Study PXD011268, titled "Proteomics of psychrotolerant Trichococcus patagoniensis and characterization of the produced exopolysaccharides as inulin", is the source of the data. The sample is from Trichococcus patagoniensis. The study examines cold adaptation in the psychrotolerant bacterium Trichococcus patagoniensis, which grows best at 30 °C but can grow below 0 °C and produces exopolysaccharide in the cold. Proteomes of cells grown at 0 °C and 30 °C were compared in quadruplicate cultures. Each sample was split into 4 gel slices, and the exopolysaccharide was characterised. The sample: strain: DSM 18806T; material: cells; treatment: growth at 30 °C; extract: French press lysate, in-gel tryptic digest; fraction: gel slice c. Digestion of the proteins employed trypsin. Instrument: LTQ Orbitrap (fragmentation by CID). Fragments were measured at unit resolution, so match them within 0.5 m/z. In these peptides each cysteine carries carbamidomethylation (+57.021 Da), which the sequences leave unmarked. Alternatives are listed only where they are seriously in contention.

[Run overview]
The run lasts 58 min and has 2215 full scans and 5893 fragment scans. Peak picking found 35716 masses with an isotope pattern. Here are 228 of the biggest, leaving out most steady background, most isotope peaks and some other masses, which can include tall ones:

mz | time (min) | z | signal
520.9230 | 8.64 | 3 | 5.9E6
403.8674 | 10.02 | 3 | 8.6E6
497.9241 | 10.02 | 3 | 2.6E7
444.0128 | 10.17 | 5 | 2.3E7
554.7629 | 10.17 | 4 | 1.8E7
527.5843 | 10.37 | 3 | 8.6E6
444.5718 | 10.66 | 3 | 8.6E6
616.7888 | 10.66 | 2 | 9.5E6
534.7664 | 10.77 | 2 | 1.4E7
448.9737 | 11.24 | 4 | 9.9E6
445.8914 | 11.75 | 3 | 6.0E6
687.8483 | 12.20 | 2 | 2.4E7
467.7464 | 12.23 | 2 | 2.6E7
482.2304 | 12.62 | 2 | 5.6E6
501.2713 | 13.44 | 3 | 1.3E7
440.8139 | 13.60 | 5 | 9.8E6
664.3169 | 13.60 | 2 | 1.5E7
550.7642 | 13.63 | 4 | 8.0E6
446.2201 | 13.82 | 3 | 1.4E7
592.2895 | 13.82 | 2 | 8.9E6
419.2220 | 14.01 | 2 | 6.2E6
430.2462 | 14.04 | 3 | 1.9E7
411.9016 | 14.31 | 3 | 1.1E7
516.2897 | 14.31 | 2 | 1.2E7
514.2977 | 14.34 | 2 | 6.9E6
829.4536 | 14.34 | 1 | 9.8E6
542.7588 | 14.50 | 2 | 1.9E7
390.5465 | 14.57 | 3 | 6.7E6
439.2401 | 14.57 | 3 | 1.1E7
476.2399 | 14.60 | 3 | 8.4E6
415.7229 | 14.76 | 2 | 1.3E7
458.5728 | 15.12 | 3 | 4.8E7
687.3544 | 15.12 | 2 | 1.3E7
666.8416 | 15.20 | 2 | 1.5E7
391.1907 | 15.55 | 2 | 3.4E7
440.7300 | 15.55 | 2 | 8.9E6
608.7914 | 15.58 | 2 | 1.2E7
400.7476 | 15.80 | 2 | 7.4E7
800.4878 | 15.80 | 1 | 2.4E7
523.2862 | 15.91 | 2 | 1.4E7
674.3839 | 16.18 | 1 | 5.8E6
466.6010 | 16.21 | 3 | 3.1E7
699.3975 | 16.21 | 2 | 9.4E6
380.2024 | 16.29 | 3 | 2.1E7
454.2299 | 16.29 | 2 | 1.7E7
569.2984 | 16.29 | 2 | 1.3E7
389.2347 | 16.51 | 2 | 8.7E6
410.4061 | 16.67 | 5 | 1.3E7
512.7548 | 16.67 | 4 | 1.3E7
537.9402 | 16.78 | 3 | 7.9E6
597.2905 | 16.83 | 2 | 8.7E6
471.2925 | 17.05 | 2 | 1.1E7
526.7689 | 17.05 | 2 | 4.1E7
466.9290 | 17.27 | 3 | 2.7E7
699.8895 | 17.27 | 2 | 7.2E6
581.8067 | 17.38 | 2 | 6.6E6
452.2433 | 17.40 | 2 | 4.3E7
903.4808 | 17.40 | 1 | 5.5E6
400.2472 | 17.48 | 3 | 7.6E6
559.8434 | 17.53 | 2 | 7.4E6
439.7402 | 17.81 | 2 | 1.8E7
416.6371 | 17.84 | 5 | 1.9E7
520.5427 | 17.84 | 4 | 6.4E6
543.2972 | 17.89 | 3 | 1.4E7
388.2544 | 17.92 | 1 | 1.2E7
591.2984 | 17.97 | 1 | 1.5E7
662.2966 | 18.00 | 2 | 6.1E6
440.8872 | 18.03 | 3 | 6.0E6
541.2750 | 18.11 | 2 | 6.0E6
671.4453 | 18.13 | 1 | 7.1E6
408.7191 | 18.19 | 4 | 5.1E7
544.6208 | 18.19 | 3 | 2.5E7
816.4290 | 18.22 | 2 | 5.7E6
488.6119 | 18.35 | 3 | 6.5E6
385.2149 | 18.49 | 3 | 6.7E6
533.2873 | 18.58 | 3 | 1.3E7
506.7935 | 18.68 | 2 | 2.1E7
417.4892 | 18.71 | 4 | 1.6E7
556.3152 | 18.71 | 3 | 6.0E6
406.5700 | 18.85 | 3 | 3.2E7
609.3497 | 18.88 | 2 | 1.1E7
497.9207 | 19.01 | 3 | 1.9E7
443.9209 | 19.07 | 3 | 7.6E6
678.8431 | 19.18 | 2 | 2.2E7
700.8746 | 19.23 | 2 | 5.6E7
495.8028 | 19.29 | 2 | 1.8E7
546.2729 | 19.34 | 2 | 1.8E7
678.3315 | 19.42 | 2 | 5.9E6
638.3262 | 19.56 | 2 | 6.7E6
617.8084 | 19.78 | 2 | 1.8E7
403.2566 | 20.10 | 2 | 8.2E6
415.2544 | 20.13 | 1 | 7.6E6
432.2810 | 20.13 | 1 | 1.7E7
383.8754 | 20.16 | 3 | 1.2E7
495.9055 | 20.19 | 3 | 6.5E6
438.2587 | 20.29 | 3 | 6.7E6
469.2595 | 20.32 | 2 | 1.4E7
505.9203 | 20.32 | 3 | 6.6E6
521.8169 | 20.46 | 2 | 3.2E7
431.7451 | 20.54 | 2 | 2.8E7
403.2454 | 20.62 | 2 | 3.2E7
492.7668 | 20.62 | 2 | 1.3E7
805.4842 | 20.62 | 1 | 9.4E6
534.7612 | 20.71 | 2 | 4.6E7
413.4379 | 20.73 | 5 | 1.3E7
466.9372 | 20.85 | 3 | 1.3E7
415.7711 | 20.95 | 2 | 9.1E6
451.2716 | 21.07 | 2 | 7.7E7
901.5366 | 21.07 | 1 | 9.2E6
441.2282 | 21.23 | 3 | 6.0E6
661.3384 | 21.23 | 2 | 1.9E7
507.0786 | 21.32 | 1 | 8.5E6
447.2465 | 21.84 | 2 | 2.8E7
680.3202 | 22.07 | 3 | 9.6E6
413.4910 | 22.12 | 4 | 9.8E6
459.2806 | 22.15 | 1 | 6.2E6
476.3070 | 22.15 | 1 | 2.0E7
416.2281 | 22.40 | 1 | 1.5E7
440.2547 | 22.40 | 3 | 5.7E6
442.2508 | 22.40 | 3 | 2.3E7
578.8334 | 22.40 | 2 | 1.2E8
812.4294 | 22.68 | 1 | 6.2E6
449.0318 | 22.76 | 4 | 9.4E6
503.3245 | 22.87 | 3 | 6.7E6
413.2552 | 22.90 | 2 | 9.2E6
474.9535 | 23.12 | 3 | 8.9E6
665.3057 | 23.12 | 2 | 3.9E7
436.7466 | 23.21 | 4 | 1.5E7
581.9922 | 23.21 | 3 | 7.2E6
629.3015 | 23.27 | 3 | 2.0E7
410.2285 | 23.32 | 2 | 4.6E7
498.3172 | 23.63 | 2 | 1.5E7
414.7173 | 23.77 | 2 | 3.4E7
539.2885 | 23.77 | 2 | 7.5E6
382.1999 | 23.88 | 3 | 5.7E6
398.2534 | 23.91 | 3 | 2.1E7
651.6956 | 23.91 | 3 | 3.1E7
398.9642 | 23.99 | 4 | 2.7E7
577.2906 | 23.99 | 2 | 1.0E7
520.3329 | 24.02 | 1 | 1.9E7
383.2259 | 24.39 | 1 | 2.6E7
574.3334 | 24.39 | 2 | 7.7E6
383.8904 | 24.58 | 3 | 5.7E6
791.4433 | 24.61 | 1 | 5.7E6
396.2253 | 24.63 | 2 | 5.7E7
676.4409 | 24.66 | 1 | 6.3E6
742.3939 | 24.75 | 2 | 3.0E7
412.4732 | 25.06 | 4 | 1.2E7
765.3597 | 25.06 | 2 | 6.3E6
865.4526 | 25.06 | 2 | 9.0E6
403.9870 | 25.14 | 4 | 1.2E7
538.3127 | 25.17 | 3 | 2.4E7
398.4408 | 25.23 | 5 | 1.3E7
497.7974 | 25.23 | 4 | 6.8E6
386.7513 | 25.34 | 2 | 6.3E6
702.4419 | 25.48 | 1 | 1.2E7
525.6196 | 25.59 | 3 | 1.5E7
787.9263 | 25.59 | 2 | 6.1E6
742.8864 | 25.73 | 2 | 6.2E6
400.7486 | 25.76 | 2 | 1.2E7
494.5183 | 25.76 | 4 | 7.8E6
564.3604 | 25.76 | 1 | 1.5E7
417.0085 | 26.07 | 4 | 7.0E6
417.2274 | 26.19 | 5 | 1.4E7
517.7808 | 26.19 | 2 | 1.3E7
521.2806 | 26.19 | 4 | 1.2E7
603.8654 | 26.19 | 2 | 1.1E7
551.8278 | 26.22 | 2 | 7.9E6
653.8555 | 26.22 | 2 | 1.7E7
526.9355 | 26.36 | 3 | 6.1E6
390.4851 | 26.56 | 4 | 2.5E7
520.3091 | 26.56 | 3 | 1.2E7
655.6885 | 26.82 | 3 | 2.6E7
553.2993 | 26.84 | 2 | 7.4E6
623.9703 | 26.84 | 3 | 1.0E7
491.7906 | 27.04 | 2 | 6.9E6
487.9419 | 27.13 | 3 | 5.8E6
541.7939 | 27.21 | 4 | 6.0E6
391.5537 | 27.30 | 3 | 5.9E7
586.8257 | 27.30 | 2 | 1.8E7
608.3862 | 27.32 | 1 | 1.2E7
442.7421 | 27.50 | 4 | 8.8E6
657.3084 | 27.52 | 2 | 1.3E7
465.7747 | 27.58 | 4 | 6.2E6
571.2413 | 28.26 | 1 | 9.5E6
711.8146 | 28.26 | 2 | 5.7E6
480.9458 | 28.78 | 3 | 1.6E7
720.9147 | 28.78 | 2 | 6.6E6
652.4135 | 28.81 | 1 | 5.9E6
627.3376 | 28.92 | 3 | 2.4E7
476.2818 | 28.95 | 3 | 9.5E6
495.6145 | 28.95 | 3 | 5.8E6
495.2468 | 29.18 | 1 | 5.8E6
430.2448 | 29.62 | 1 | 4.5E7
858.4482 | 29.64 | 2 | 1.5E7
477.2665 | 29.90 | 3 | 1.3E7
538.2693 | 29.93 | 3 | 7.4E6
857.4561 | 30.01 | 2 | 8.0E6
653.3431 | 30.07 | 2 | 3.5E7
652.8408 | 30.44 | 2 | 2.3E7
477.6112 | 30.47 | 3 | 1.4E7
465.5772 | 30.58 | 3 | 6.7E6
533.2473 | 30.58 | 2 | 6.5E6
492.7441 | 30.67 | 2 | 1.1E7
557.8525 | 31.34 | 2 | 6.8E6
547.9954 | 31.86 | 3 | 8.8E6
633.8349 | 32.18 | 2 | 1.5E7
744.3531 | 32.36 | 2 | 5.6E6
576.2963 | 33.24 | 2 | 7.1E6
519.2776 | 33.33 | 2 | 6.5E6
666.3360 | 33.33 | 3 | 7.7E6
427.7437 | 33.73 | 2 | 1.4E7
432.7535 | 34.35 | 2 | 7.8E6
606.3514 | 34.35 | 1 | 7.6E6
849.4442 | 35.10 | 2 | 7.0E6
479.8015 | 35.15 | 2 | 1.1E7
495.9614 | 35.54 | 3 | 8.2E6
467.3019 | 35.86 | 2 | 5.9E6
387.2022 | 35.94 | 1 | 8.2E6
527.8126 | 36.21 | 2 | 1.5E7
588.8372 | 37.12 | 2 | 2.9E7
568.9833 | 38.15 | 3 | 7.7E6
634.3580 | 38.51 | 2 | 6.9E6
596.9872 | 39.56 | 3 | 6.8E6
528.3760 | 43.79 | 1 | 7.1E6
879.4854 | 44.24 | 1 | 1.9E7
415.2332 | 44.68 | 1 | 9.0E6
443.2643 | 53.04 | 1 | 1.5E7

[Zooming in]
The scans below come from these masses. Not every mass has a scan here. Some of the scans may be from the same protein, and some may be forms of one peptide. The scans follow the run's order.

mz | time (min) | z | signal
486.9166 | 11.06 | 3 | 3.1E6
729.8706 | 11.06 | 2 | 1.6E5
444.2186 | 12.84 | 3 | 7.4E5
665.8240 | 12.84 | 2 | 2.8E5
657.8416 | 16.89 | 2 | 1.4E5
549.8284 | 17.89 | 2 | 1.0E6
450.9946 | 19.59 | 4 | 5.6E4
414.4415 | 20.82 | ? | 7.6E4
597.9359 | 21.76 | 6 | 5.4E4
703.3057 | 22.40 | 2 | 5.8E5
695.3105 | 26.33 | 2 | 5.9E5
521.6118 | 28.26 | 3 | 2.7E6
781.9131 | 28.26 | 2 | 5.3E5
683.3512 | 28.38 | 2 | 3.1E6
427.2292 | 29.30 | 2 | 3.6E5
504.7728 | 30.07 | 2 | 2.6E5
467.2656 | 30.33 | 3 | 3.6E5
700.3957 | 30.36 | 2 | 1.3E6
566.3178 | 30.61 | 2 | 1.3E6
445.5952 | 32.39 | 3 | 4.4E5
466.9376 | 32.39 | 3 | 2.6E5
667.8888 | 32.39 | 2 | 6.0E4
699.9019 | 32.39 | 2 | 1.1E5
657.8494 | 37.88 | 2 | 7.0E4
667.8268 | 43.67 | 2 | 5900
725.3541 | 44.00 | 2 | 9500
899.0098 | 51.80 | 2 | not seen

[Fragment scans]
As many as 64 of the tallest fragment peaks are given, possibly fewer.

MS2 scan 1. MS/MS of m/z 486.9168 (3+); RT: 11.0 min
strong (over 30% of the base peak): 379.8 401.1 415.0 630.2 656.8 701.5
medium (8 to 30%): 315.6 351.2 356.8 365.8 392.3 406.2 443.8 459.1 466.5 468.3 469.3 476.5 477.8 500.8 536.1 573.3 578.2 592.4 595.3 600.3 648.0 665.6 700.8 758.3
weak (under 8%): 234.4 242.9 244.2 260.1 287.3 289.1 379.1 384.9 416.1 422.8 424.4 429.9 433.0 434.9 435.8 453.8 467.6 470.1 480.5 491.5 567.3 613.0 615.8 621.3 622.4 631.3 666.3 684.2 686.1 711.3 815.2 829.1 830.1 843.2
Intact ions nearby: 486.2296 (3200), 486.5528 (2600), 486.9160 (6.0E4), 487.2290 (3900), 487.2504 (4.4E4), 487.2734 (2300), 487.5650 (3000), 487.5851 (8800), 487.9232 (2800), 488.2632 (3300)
Candidates:
1. KHAEEYAGNAQLK, confident
Fragment ions:
- 630.2: y6
- 415.0: b7^2
- 379.8: b6^2
- 701.5: y7
- 656.8: b12^2
- 406.2: b7-H2O^2
- 443.8: b8^2
- 600.3: b11^2
- 758.3: b6
- 459.1: y4
- 573.3: y5
- 665.6: y12^2
- 595.3: b5
- 351.2: y7^2
- 536.1: b10^2
- 648.0: b12-H2O^2
- 500.8: b9^2
- 315.6: y6^2
- 578.2: b5-NH3
- 631.3: y6+i
- 260.1: y2

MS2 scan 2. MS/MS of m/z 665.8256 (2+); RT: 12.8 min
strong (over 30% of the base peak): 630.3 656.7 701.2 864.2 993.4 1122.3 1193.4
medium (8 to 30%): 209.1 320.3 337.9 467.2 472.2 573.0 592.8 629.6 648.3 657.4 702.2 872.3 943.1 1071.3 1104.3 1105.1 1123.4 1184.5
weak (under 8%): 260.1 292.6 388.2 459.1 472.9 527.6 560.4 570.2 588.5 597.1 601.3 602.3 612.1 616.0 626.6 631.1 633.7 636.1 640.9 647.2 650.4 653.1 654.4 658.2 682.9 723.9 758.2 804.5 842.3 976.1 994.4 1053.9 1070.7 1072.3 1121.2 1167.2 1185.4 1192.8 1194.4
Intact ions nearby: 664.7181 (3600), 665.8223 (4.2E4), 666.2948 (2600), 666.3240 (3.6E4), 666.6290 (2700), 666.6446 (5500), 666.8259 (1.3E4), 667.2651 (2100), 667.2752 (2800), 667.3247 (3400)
Compared with scan 1, the neutral mass is about 128.09 Da lighter. The peaks in common include scan 1's y2, y4, y5 and y6. Moved by the same mass, divided by the ion's charge: that scan's b5 to 467.2 (b4 here), b10^2 to 472.2 (b9^2 here), b12^2 to 592.8 (b11^2 here).
Candidates:
1. HAEEYAGNAQLK, confident
Fragment ions:
- 1122.3: y10
- 656.7: p-H2O^2
- 1193.4: y11
- 993.4: y9
- 701.2: y7 or b6
- 864.2: y8
- 630.3: y6
- 209.1: b2
- 1071.3: b10
- 320.3: b3-H2O
- 1184.5: b11
- 1123.4: y10+i
- 872.3: b8
- 943.1: b9
- 467.2: b4
- 472.2: b9^2
- 592.8: b11^2
- 573.0: y5
- 337.9: b3
- 1104.3: y10-H2O
- 758.2: b7
- 612.1: b5-H2O
- 631.1: y6+i
- 1194.4: y11+i
- 994.4: y9+i
- 459.1: y4
- 260.1: y2
- 1072.3: b10+i
- 1185.4: b11+i
- 388.2: y3

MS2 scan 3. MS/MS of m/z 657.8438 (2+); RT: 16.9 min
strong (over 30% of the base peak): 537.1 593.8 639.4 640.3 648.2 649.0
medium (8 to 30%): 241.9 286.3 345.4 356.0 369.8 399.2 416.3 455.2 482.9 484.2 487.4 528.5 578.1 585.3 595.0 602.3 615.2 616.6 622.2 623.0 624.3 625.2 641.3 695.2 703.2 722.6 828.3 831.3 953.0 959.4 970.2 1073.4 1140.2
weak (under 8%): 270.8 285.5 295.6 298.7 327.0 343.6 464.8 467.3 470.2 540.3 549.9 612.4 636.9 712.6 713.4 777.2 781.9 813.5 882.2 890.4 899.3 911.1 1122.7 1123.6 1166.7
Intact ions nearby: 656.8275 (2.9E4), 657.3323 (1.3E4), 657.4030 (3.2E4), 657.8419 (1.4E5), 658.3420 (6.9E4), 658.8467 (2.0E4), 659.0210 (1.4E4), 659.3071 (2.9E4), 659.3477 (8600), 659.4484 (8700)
Candidates:
1. GAINQQTDAAGLR, confident
Fragment ions:
- 649.0: p-H2O^2
- 537.1: y10^2
- 593.8: y11^2
- 831.3: y8
- 970.2: b10
- 703.2: y7
- 416.3: y4 or y8^2
- 487.4: y5
- 1073.4: y10
- 484.2: b5
- 399.2: y4-NH3
- 241.9: b3
- 602.3: y6
- 959.4: y9
- 828.3: b8
- 695.2: b7-H2O
- 356.0: b4
- 612.4: b6
- 713.4: b7
- 470.2: y5-NH3
- 899.3: b9
- 882.2: b9-NH3
- 813.5: y8-H2O
- 327.0: y3-H2O

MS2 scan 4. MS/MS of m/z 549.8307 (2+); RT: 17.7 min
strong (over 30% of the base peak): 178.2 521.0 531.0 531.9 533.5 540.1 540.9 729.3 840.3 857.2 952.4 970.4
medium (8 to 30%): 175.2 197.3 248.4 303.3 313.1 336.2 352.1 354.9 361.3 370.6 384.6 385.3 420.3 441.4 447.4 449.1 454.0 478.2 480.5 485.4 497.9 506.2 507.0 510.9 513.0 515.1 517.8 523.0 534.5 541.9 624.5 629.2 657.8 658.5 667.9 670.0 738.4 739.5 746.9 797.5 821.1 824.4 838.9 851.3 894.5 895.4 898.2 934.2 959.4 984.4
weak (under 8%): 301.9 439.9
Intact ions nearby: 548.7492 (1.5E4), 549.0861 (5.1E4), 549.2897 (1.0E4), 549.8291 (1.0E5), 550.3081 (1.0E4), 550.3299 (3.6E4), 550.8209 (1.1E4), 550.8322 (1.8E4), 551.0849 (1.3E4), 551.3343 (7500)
Candidates:
1. KLQAPAELTK, confident
Fragment ions:
- 857.2: y8
- 540.9: p-H2O^2
- 970.4: y9
- 729.3: y7
- 952.4: b9
- 851.3: b8
- 738.4: b7
- 352.1: b3-H2O
- 361.3: y3
- 739.5: b7+i

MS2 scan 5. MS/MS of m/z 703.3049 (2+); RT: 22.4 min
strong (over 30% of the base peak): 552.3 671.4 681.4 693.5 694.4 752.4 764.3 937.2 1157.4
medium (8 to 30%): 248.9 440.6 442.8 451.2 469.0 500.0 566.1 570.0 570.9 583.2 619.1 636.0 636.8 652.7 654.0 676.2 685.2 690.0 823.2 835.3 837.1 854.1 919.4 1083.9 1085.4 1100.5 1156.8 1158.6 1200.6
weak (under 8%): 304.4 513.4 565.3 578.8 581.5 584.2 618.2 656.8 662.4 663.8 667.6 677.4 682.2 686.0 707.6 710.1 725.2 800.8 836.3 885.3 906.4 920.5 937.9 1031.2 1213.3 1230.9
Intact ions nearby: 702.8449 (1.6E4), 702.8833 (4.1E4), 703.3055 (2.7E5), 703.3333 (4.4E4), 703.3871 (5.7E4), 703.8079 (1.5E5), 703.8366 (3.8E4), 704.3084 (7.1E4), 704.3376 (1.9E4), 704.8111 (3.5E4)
Candidates:
1. TM[+15.9949]GYNAAETFER, confident
Fragment ions:
- 1157.4: y10
- 752.4: y6
- 694.4: p-H2O^2
- 937.2: y8
- 681.4: y5
- 552.3: y4
- 854.1: b8
- 823.2: y7
- 469.0: b4
- 654.0: b6
- 566.1: b5-NH3
- 636.0: b6-H2O
- 583.2: b5
- 652.7: y11^2
- 248.9: b2
- 1085.4: b10-NH3
- 1100.5: y9
- 451.2: y3
- 837.1: b8-NH3
- 682.2: y5+i
- 725.2: b7
- 584.2: b5+i
- 1213.3: b11-H2O

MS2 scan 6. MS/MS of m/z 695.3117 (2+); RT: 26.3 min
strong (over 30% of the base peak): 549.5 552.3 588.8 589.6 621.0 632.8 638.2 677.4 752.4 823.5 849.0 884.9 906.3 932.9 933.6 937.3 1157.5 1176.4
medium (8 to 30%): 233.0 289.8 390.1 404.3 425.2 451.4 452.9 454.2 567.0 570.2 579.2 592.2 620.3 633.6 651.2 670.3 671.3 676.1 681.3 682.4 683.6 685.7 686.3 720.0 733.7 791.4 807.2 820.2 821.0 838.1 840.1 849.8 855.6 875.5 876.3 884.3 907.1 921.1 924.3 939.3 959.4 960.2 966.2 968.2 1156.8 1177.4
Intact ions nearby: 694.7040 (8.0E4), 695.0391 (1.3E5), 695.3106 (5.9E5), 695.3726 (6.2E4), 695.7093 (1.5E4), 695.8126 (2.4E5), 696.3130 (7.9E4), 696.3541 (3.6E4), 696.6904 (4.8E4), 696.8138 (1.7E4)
Against scan 5, the neutral mass is about 15.99 Da lighter. Shared peaks include scan 5's y3, y4, y5, y6, y7, y8 and y10. Shifted by that mass: that scan's b2 to 233.0, b6 to 638.2.
Candidates:
1. TMGYNAAETFER, confident
Fragment ions:
- 1157.5: y10
- 937.3: y8
- 752.4: y6
- 552.3: y4
- 823.5: y7
- 638.2: b6
- 620.3: b6-H2O
- 686.3: p-H2O^2
- 681.3: y5
- 451.4: y3
- 233.0: b2
- 425.2: a4
- 820.2: b8-H2O
- 939.3: b9

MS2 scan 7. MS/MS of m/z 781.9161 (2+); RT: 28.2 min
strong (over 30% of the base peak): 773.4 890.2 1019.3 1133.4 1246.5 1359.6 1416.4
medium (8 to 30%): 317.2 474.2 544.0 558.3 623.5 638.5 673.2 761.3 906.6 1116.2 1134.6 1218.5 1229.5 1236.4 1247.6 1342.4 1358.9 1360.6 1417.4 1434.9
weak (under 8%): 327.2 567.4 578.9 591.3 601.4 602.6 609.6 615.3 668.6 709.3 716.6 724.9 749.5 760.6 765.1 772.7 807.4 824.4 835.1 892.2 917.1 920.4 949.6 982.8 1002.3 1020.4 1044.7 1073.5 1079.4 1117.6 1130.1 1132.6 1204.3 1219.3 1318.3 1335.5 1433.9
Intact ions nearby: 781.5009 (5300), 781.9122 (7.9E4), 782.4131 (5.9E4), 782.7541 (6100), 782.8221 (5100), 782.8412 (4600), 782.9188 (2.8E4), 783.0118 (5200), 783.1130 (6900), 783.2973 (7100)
Candidates:
1. NLVYRDEENILGK, confident
Fragment ions:
- 1359.6: b11
- 1246.5: b10
- 1416.4: b12
- 1133.4: b9
- 1019.3: b8
- 890.2: b7
- 1360.6: b11+i
- 1247.6: b10+i
- 761.3: b6
- 1218.5: y10-H2O or a10
- 1236.4: y10
- 673.2: y6
- 558.3: b9-H2O^2
- 1229.5: b10-NH3
- 544.0: y5
- 1417.4: b12+i
- 1134.6: b9+i
- 317.2: y3
- 1073.5: y9
- 1020.4: b8+i
- 327.2: b3
- 724.9: y12^2
- 1335.5: y11
- 1002.3: b8-NH3

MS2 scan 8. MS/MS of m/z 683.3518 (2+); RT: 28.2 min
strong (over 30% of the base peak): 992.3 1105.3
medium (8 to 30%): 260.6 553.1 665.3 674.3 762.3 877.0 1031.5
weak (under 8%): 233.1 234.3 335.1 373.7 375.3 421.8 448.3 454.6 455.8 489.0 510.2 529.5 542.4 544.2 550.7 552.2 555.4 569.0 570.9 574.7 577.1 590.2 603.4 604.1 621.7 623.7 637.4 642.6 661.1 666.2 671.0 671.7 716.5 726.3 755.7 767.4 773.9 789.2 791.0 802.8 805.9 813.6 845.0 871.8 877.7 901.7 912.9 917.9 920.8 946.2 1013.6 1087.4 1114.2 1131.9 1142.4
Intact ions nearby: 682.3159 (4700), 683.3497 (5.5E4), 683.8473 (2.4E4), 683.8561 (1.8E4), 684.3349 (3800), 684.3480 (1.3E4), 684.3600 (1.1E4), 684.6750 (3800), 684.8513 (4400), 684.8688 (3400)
Candidates:
1. FIIDDGQEITSK, confident
Fragment ions:
- 1105.3: y10
- 992.3: y9
- 1031.5: b9
- 553.1: y10^2
- 877.0: y8
- 762.3: y7
- 674.3: p-H2O^2
- 335.1: y3
- 661.1: b6
- 604.1: b5
- 233.1: a2
- 489.0: b4
- 1087.4: y10-H2O
- 448.3: y4
- 789.2: b7

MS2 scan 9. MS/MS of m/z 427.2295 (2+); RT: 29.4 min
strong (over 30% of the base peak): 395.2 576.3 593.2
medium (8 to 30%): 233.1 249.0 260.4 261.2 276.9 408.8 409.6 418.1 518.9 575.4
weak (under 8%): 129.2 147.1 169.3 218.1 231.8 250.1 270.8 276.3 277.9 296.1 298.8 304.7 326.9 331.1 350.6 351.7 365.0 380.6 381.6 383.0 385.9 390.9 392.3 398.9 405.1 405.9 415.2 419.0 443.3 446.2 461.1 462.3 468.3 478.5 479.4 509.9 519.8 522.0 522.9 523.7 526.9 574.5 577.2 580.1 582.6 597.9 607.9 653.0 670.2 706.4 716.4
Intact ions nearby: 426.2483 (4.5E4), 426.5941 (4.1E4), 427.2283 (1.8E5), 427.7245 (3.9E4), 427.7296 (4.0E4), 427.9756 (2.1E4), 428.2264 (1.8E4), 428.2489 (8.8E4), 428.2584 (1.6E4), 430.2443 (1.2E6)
Candidates:
1. M[+15.9949]IFDLAK, confident
Fragment ions:
- 593.2: y5
- 576.3: y5-NH3
- 575.4: y5-H2O
- 233.1: a2
- 418.1: p-H2O^2
- 706.4: y6
- 331.1: y3
- 218.1: y2
- 446.2: y4
- 577.2: y5-NH3+i
- 147.1: y1

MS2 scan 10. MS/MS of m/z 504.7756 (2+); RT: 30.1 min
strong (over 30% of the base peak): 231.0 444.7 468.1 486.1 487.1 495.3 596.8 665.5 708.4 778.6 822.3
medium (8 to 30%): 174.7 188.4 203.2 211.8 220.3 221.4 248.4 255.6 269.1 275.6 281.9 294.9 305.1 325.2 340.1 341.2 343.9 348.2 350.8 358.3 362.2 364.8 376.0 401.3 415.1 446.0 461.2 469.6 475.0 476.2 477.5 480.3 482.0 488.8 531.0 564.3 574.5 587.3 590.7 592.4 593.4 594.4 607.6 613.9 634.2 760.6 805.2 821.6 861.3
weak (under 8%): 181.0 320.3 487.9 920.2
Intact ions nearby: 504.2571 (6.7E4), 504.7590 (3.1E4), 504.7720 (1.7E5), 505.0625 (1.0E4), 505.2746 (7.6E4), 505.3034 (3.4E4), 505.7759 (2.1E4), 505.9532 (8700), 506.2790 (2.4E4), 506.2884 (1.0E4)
Candidates:
1. TELTFIER, confident
Fragment ions:
- 778.6: y6
- 231.0: b2
- 495.3: p-H2O^2
- 665.5: y5
- 343.9: b3
- 564.3: y4
- 592.4: b5

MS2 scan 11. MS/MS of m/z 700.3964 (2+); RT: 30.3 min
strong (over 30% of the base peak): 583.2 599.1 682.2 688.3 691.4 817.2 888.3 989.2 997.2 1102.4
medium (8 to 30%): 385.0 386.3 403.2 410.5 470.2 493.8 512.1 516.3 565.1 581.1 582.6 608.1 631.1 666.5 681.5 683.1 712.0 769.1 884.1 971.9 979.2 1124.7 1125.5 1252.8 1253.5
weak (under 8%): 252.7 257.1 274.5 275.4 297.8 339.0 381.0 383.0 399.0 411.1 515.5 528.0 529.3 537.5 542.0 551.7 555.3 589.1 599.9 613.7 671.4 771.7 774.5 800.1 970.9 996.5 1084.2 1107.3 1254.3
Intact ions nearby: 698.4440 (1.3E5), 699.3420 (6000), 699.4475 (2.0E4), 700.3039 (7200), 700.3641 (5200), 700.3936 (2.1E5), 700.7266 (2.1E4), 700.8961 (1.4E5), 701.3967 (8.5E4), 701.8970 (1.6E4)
Candidates:
1. LAILTAEGDIQQK, confident
Fragment ions:
- 989.2: y9
- 688.3: y6
- 817.2: y7
- 997.2: b10
- 888.3: y8
- 691.4: p-H2O^2
- 1102.4: y10
- 583.2: b6
- 712.0: b7
- 403.2: y3
- 884.1: b9
- 1125.5: b11
- 565.1: b6-H2O
- 608.1: y11^2
- 1253.5: b12
- 631.1: y5
- 769.1: b8
- 512.1: b5
- 385.0: y3-H2O
- 516.3: y4
- 551.7: y10^2
- 1107.3: b11-H2O
- 297.8: b3
- 1084.2: y10-H2O
- 411.1: b4
- 383.0: a4
- 800.1: y7-NH3

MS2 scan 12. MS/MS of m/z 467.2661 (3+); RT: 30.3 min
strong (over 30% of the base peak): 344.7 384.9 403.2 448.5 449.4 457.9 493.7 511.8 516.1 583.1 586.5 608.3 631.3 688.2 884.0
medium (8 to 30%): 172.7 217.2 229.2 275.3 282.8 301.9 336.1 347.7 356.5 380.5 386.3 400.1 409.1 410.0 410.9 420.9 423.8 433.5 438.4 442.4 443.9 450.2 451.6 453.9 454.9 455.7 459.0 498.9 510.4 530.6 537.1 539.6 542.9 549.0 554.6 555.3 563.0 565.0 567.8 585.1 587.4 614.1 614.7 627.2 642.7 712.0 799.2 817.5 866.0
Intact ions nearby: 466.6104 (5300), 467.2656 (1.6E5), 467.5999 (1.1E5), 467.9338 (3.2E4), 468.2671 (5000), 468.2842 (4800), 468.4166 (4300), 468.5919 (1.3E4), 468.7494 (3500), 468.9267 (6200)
The same neutral mass as scan 11, at another charge and at about the same time. Shared peaks include scan 11's b6, b7, y3, y4, y5, y6 and y11^2.
Candidates:
1. LAILTAEGDIQQK, confident
Fragment ions:
- 688.2: y6
- 403.2: y3
- 384.9: b8^2 or y3-H2O
- 344.7: y6^2
- 583.1: b6
- 516.1: y4
- 631.3: y5
- 608.3: y11^2
- 712.0: b7
- 614.1: y5-NH3
- 356.5: b7^2
- 627.2: b12^2
- 409.1: y7^2

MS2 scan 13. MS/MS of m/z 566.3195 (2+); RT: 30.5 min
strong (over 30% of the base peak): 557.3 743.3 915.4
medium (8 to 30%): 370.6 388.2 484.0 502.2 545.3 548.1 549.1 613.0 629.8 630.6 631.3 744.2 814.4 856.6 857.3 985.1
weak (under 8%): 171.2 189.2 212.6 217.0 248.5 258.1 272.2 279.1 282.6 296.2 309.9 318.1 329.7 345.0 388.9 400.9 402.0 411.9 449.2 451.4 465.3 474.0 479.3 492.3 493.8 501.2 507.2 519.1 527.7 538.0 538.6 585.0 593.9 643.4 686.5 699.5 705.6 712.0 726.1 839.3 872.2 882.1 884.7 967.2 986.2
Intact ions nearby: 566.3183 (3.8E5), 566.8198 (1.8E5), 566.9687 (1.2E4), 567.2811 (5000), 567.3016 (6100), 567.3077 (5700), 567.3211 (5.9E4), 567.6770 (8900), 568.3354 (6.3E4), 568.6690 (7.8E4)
Candidates:
1. SETALELIQK, confident
Fragment ions:
- 557.3: p-H2O^2
- 915.4: y8
- 743.3: y6
- 388.2: y3
- 484.0: b5-H2O
- 814.4: y7
- 502.2: b5
- 631.3: b6
- 857.3: b8
- 388.9: b4
- 217.0: b2
- 501.2: y4
- 839.3: b8-H2O
- 318.1: b3
- 258.1: y2-NH3

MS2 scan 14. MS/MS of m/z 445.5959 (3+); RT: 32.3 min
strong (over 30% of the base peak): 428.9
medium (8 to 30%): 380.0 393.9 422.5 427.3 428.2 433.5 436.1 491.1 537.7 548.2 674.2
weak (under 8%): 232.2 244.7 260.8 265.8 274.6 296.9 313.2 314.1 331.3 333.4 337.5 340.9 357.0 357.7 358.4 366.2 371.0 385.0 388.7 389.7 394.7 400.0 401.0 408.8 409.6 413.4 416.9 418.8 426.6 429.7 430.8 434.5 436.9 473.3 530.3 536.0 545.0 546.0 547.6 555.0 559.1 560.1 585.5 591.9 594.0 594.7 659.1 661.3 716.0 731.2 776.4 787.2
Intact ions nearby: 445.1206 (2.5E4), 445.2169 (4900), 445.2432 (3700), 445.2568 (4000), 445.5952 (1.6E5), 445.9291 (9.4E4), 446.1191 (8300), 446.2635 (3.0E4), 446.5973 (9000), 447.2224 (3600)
Candidates:
1. KFIGIDLGGTSVK, confident
Fragment ions:
- 548.2: y6
- 674.2: b6
- 393.9: b7^2
- 428.2: b4-H2O
- 491.1: y5
- 436.1: y9-H2O^2
- 422.5: b8^2
- 380.0: y8-NH3^2 or y8-H2O^2
- 331.3: y7^2
- 559.1: b5
- 388.7: y8^2
- 787.2: b7
- 274.6: y6^2
- 661.3: y7
- 560.1: b5+i

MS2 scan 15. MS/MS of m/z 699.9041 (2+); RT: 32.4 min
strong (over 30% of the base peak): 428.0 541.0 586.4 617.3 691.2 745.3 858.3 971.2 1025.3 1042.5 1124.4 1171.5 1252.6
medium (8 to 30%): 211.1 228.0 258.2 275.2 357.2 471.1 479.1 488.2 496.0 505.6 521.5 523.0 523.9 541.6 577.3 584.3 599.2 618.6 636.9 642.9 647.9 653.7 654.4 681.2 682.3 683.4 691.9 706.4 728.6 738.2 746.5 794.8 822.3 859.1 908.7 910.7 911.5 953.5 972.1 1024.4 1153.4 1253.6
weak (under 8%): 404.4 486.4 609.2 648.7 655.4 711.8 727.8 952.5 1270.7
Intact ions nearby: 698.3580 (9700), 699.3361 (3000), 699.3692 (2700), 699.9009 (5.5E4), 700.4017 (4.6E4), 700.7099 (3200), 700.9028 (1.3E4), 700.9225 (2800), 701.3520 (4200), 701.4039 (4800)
Candidates:
1. NLEALIKENVQK, confident
Fragment ions:
- 858.3: y7
- 745.3: y6
- 691.2: p-H2O^2
- 1042.5: y9
- 586.4: y10^2
- 541.0: b5
- 971.2: y8
- 1171.5: y10
- 1124.4: b10
- 617.3: y5
- 1025.3: b9
- 428.0: b4
- 1252.6: b11
- 911.5: b8
- 523.9: b5-NH3
- 642.9: y11^2
- 488.2: y4
- 972.1: y8+i
- 523.0: b5-H2O
- 1253.6: b11+i
- 654.4: b6
- 357.2: b3 or y3-NH3
- 471.1: y4-NH3
- 228.0: b2
- 275.2: y2
- 599.2: y5-H2O
- 211.1: b2-NH3
- 486.4: y8^2
- 655.4: b6+i

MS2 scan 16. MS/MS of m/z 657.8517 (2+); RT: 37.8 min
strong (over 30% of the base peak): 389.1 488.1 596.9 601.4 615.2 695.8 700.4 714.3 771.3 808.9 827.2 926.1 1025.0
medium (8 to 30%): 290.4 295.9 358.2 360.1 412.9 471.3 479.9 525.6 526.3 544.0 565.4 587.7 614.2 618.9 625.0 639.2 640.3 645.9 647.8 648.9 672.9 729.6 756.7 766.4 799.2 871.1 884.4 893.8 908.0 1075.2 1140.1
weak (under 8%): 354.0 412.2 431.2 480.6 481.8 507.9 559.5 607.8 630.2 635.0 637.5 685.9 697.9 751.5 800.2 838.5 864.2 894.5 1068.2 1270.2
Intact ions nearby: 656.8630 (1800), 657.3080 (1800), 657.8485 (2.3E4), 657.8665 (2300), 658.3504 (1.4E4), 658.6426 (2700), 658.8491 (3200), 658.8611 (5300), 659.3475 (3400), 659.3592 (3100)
Candidates:
1. EGDELAVLVVDR, confident
Fragment ions:
- 601.4: y5
- 926.1: b9
- 700.4: y6
- 389.1: y3
- 488.1: y4
- 771.3: y7
- 827.2: b8
- 714.3: b7
- 615.2: b6
- 544.0: b5
- 884.4: y8
- 526.3: b5-H2O
- 648.9: p-H2O^2
- 412.9: b4-H2O
- 471.3: y4-NH3
- 431.2: b4

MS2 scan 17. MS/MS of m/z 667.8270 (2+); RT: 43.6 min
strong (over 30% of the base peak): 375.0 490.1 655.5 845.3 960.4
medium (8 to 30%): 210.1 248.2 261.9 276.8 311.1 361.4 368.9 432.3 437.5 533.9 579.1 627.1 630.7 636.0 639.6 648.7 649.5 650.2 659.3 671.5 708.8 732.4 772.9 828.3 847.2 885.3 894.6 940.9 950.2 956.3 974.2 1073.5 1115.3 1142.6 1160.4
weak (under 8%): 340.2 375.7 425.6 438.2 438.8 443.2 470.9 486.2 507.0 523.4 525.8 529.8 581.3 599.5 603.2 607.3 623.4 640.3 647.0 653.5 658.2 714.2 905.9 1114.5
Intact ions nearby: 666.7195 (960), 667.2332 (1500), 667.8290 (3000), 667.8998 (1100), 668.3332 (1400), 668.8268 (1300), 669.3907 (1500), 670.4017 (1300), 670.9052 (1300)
Candidates:
1. M[+15.9949]NIIDELEWR, confident
Fragment ions:
- 960.4: y7
- 375.0: b3
- 845.3: b7
- 490.1: y3
- 732.4: y5 or b6
- 261.9: b2
- 974.2: b8
- 847.2: y6
- 956.3: b8-H2O
- 828.3: b7-NH3
- 1160.4: b9
- 1073.5: y8

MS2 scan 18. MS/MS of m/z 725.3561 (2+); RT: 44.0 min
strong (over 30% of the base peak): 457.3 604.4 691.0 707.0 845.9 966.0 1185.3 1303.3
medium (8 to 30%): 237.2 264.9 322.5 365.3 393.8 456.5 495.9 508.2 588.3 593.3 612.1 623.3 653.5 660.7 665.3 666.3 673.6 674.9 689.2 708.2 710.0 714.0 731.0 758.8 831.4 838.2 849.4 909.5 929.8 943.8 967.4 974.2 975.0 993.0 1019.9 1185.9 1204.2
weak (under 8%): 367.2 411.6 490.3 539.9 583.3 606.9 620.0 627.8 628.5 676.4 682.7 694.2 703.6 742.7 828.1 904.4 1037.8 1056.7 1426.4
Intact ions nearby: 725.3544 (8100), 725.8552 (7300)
Candidates:
1. TYFAEFSFPNVK, confident
Fragment ions:
- 457.3: y4
- 1185.3: y10
- 604.4: y5
- 845.9: b7
- 691.0: y6
- 1303.3: b11
- 993.0: b8
- 1204.2: b10
- 838.2: y7
- 975.0: b8-H2O
- 612.1: b5
- 593.3: y10^2
- 758.8: b6
- 967.4: y8
- 393.8: b3-H2O
- 264.9: b2
- 828.1: b7-H2O

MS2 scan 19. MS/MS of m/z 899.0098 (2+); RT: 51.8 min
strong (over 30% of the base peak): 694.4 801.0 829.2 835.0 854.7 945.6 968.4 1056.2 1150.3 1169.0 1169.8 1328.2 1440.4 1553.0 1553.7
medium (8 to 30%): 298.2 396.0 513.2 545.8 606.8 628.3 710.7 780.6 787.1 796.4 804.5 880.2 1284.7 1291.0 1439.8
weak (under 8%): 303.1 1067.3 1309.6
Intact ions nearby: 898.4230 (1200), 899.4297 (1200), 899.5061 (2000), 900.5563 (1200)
Candidates:
1. LGSTEEIVNILDVGIPK, confident
Fragment ions:
- 1169.8: b11
- 854.7: y8
- 968.4: y9
- 1440.4: b14
- 829.2: b8
- 1553.7: b15
- 710.7: y13-H2O^2
- 1284.7: b12
- 628.3: y6
- 396.0: y4-H2O
- 513.2: y5
- 1067.3: y10
- 1309.6: y12

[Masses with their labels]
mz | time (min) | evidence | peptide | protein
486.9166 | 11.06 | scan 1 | KHAEEYAGNAQLK | Glucokinase (A0A2T5ILJ1)
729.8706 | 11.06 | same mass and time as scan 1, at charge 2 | KHAEEYAGNAQLK | Glucokinase (A0A2T5ILJ1)
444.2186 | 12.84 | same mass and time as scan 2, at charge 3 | HAEEYAGNAQLK | Glucokinase (A0A2T5ILJ1)
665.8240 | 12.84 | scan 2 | HAEEYAGNAQLK | Glucokinase (A0A2T5ILJ1)
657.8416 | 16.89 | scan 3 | GAINQQTDAAGLR | tyrS
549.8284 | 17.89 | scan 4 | KLQAPAELTK | hprK
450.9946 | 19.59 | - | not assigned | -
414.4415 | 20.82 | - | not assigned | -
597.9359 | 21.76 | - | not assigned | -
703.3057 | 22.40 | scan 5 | TM[+15.9949]GYNAAETFER | hprK
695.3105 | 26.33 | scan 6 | TMGYNAAETFER | hprK
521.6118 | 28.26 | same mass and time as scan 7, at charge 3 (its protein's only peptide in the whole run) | NLVYRDEENILGK | 1,4-dihydroxy-2-naphthoate octaprenyltransferase (A0A2T5IJF1) (rests on one peptide)
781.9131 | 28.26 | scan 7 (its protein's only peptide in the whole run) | NLVYRDEENILGK | 1,4-dihydroxy-2-naphthoate octaprenyltransferase (A0A2T5IJF1) (rests on one peptide)
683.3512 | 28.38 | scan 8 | FIIDDGQEITSK | Glucokinase (A0A2T5ILJ1)
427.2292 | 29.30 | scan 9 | M[+15.9949]IFDLAK | Glucokinase (A0A2T5ILJ1)
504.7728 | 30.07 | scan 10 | TELTFIER | hprK
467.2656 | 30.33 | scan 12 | LAILTAEGDIQQK | Glucokinase (A0A2T5ILJ1)
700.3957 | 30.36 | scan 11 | LAILTAEGDIQQK | Glucokinase (A0A2T5ILJ1)
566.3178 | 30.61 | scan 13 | SETALELIQK | hprK
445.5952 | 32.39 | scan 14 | KFIGIDLGGTSVK | Glucokinase (A0A2T5ILJ1)
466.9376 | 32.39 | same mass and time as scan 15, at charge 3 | NLEALIKENVQK | hprK
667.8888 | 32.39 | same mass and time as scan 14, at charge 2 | KFIGIDLGGTSVK | Glucokinase (A0A2T5ILJ1)
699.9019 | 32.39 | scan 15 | NLEALIKENVQK | hprK
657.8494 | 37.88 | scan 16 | EGDELAVLVVDR | Glucokinase (A0A2T5ILJ1)
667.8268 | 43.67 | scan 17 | M[+15.9949]NIIDELEWR | tyrS
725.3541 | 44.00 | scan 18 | TYFAEFSFPNVK | Glucokinase (A0A2T5ILJ1)
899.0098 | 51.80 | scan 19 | LGSTEEIVNILDVGIPK | hprK

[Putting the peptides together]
- Scans 1, 2, 8, 9, 11, 12, 14, 16 and 18: 8 peptides of Glucokinase (C8U37_10717, A0A2T5ILJ1). These scans cover residues 4-29, 199-242 and 282-293 of its 322 residues.
- Scans 3 and 17: 2 peptides of Tyrosine--tRNA ligase (tyrS, A0A2T5IPC6). These scans cover residues 1-23 of its 420 residues.
- Scans 4, 5, 6, 10, 13, 15 and 19: 6 peptides of HPr kinase/phosphorylase (hprK, A0A2T5IMG9). These scans cover residues 59-66, 92-101, 161-170, 245-261 and 287-310 of its 312 residues.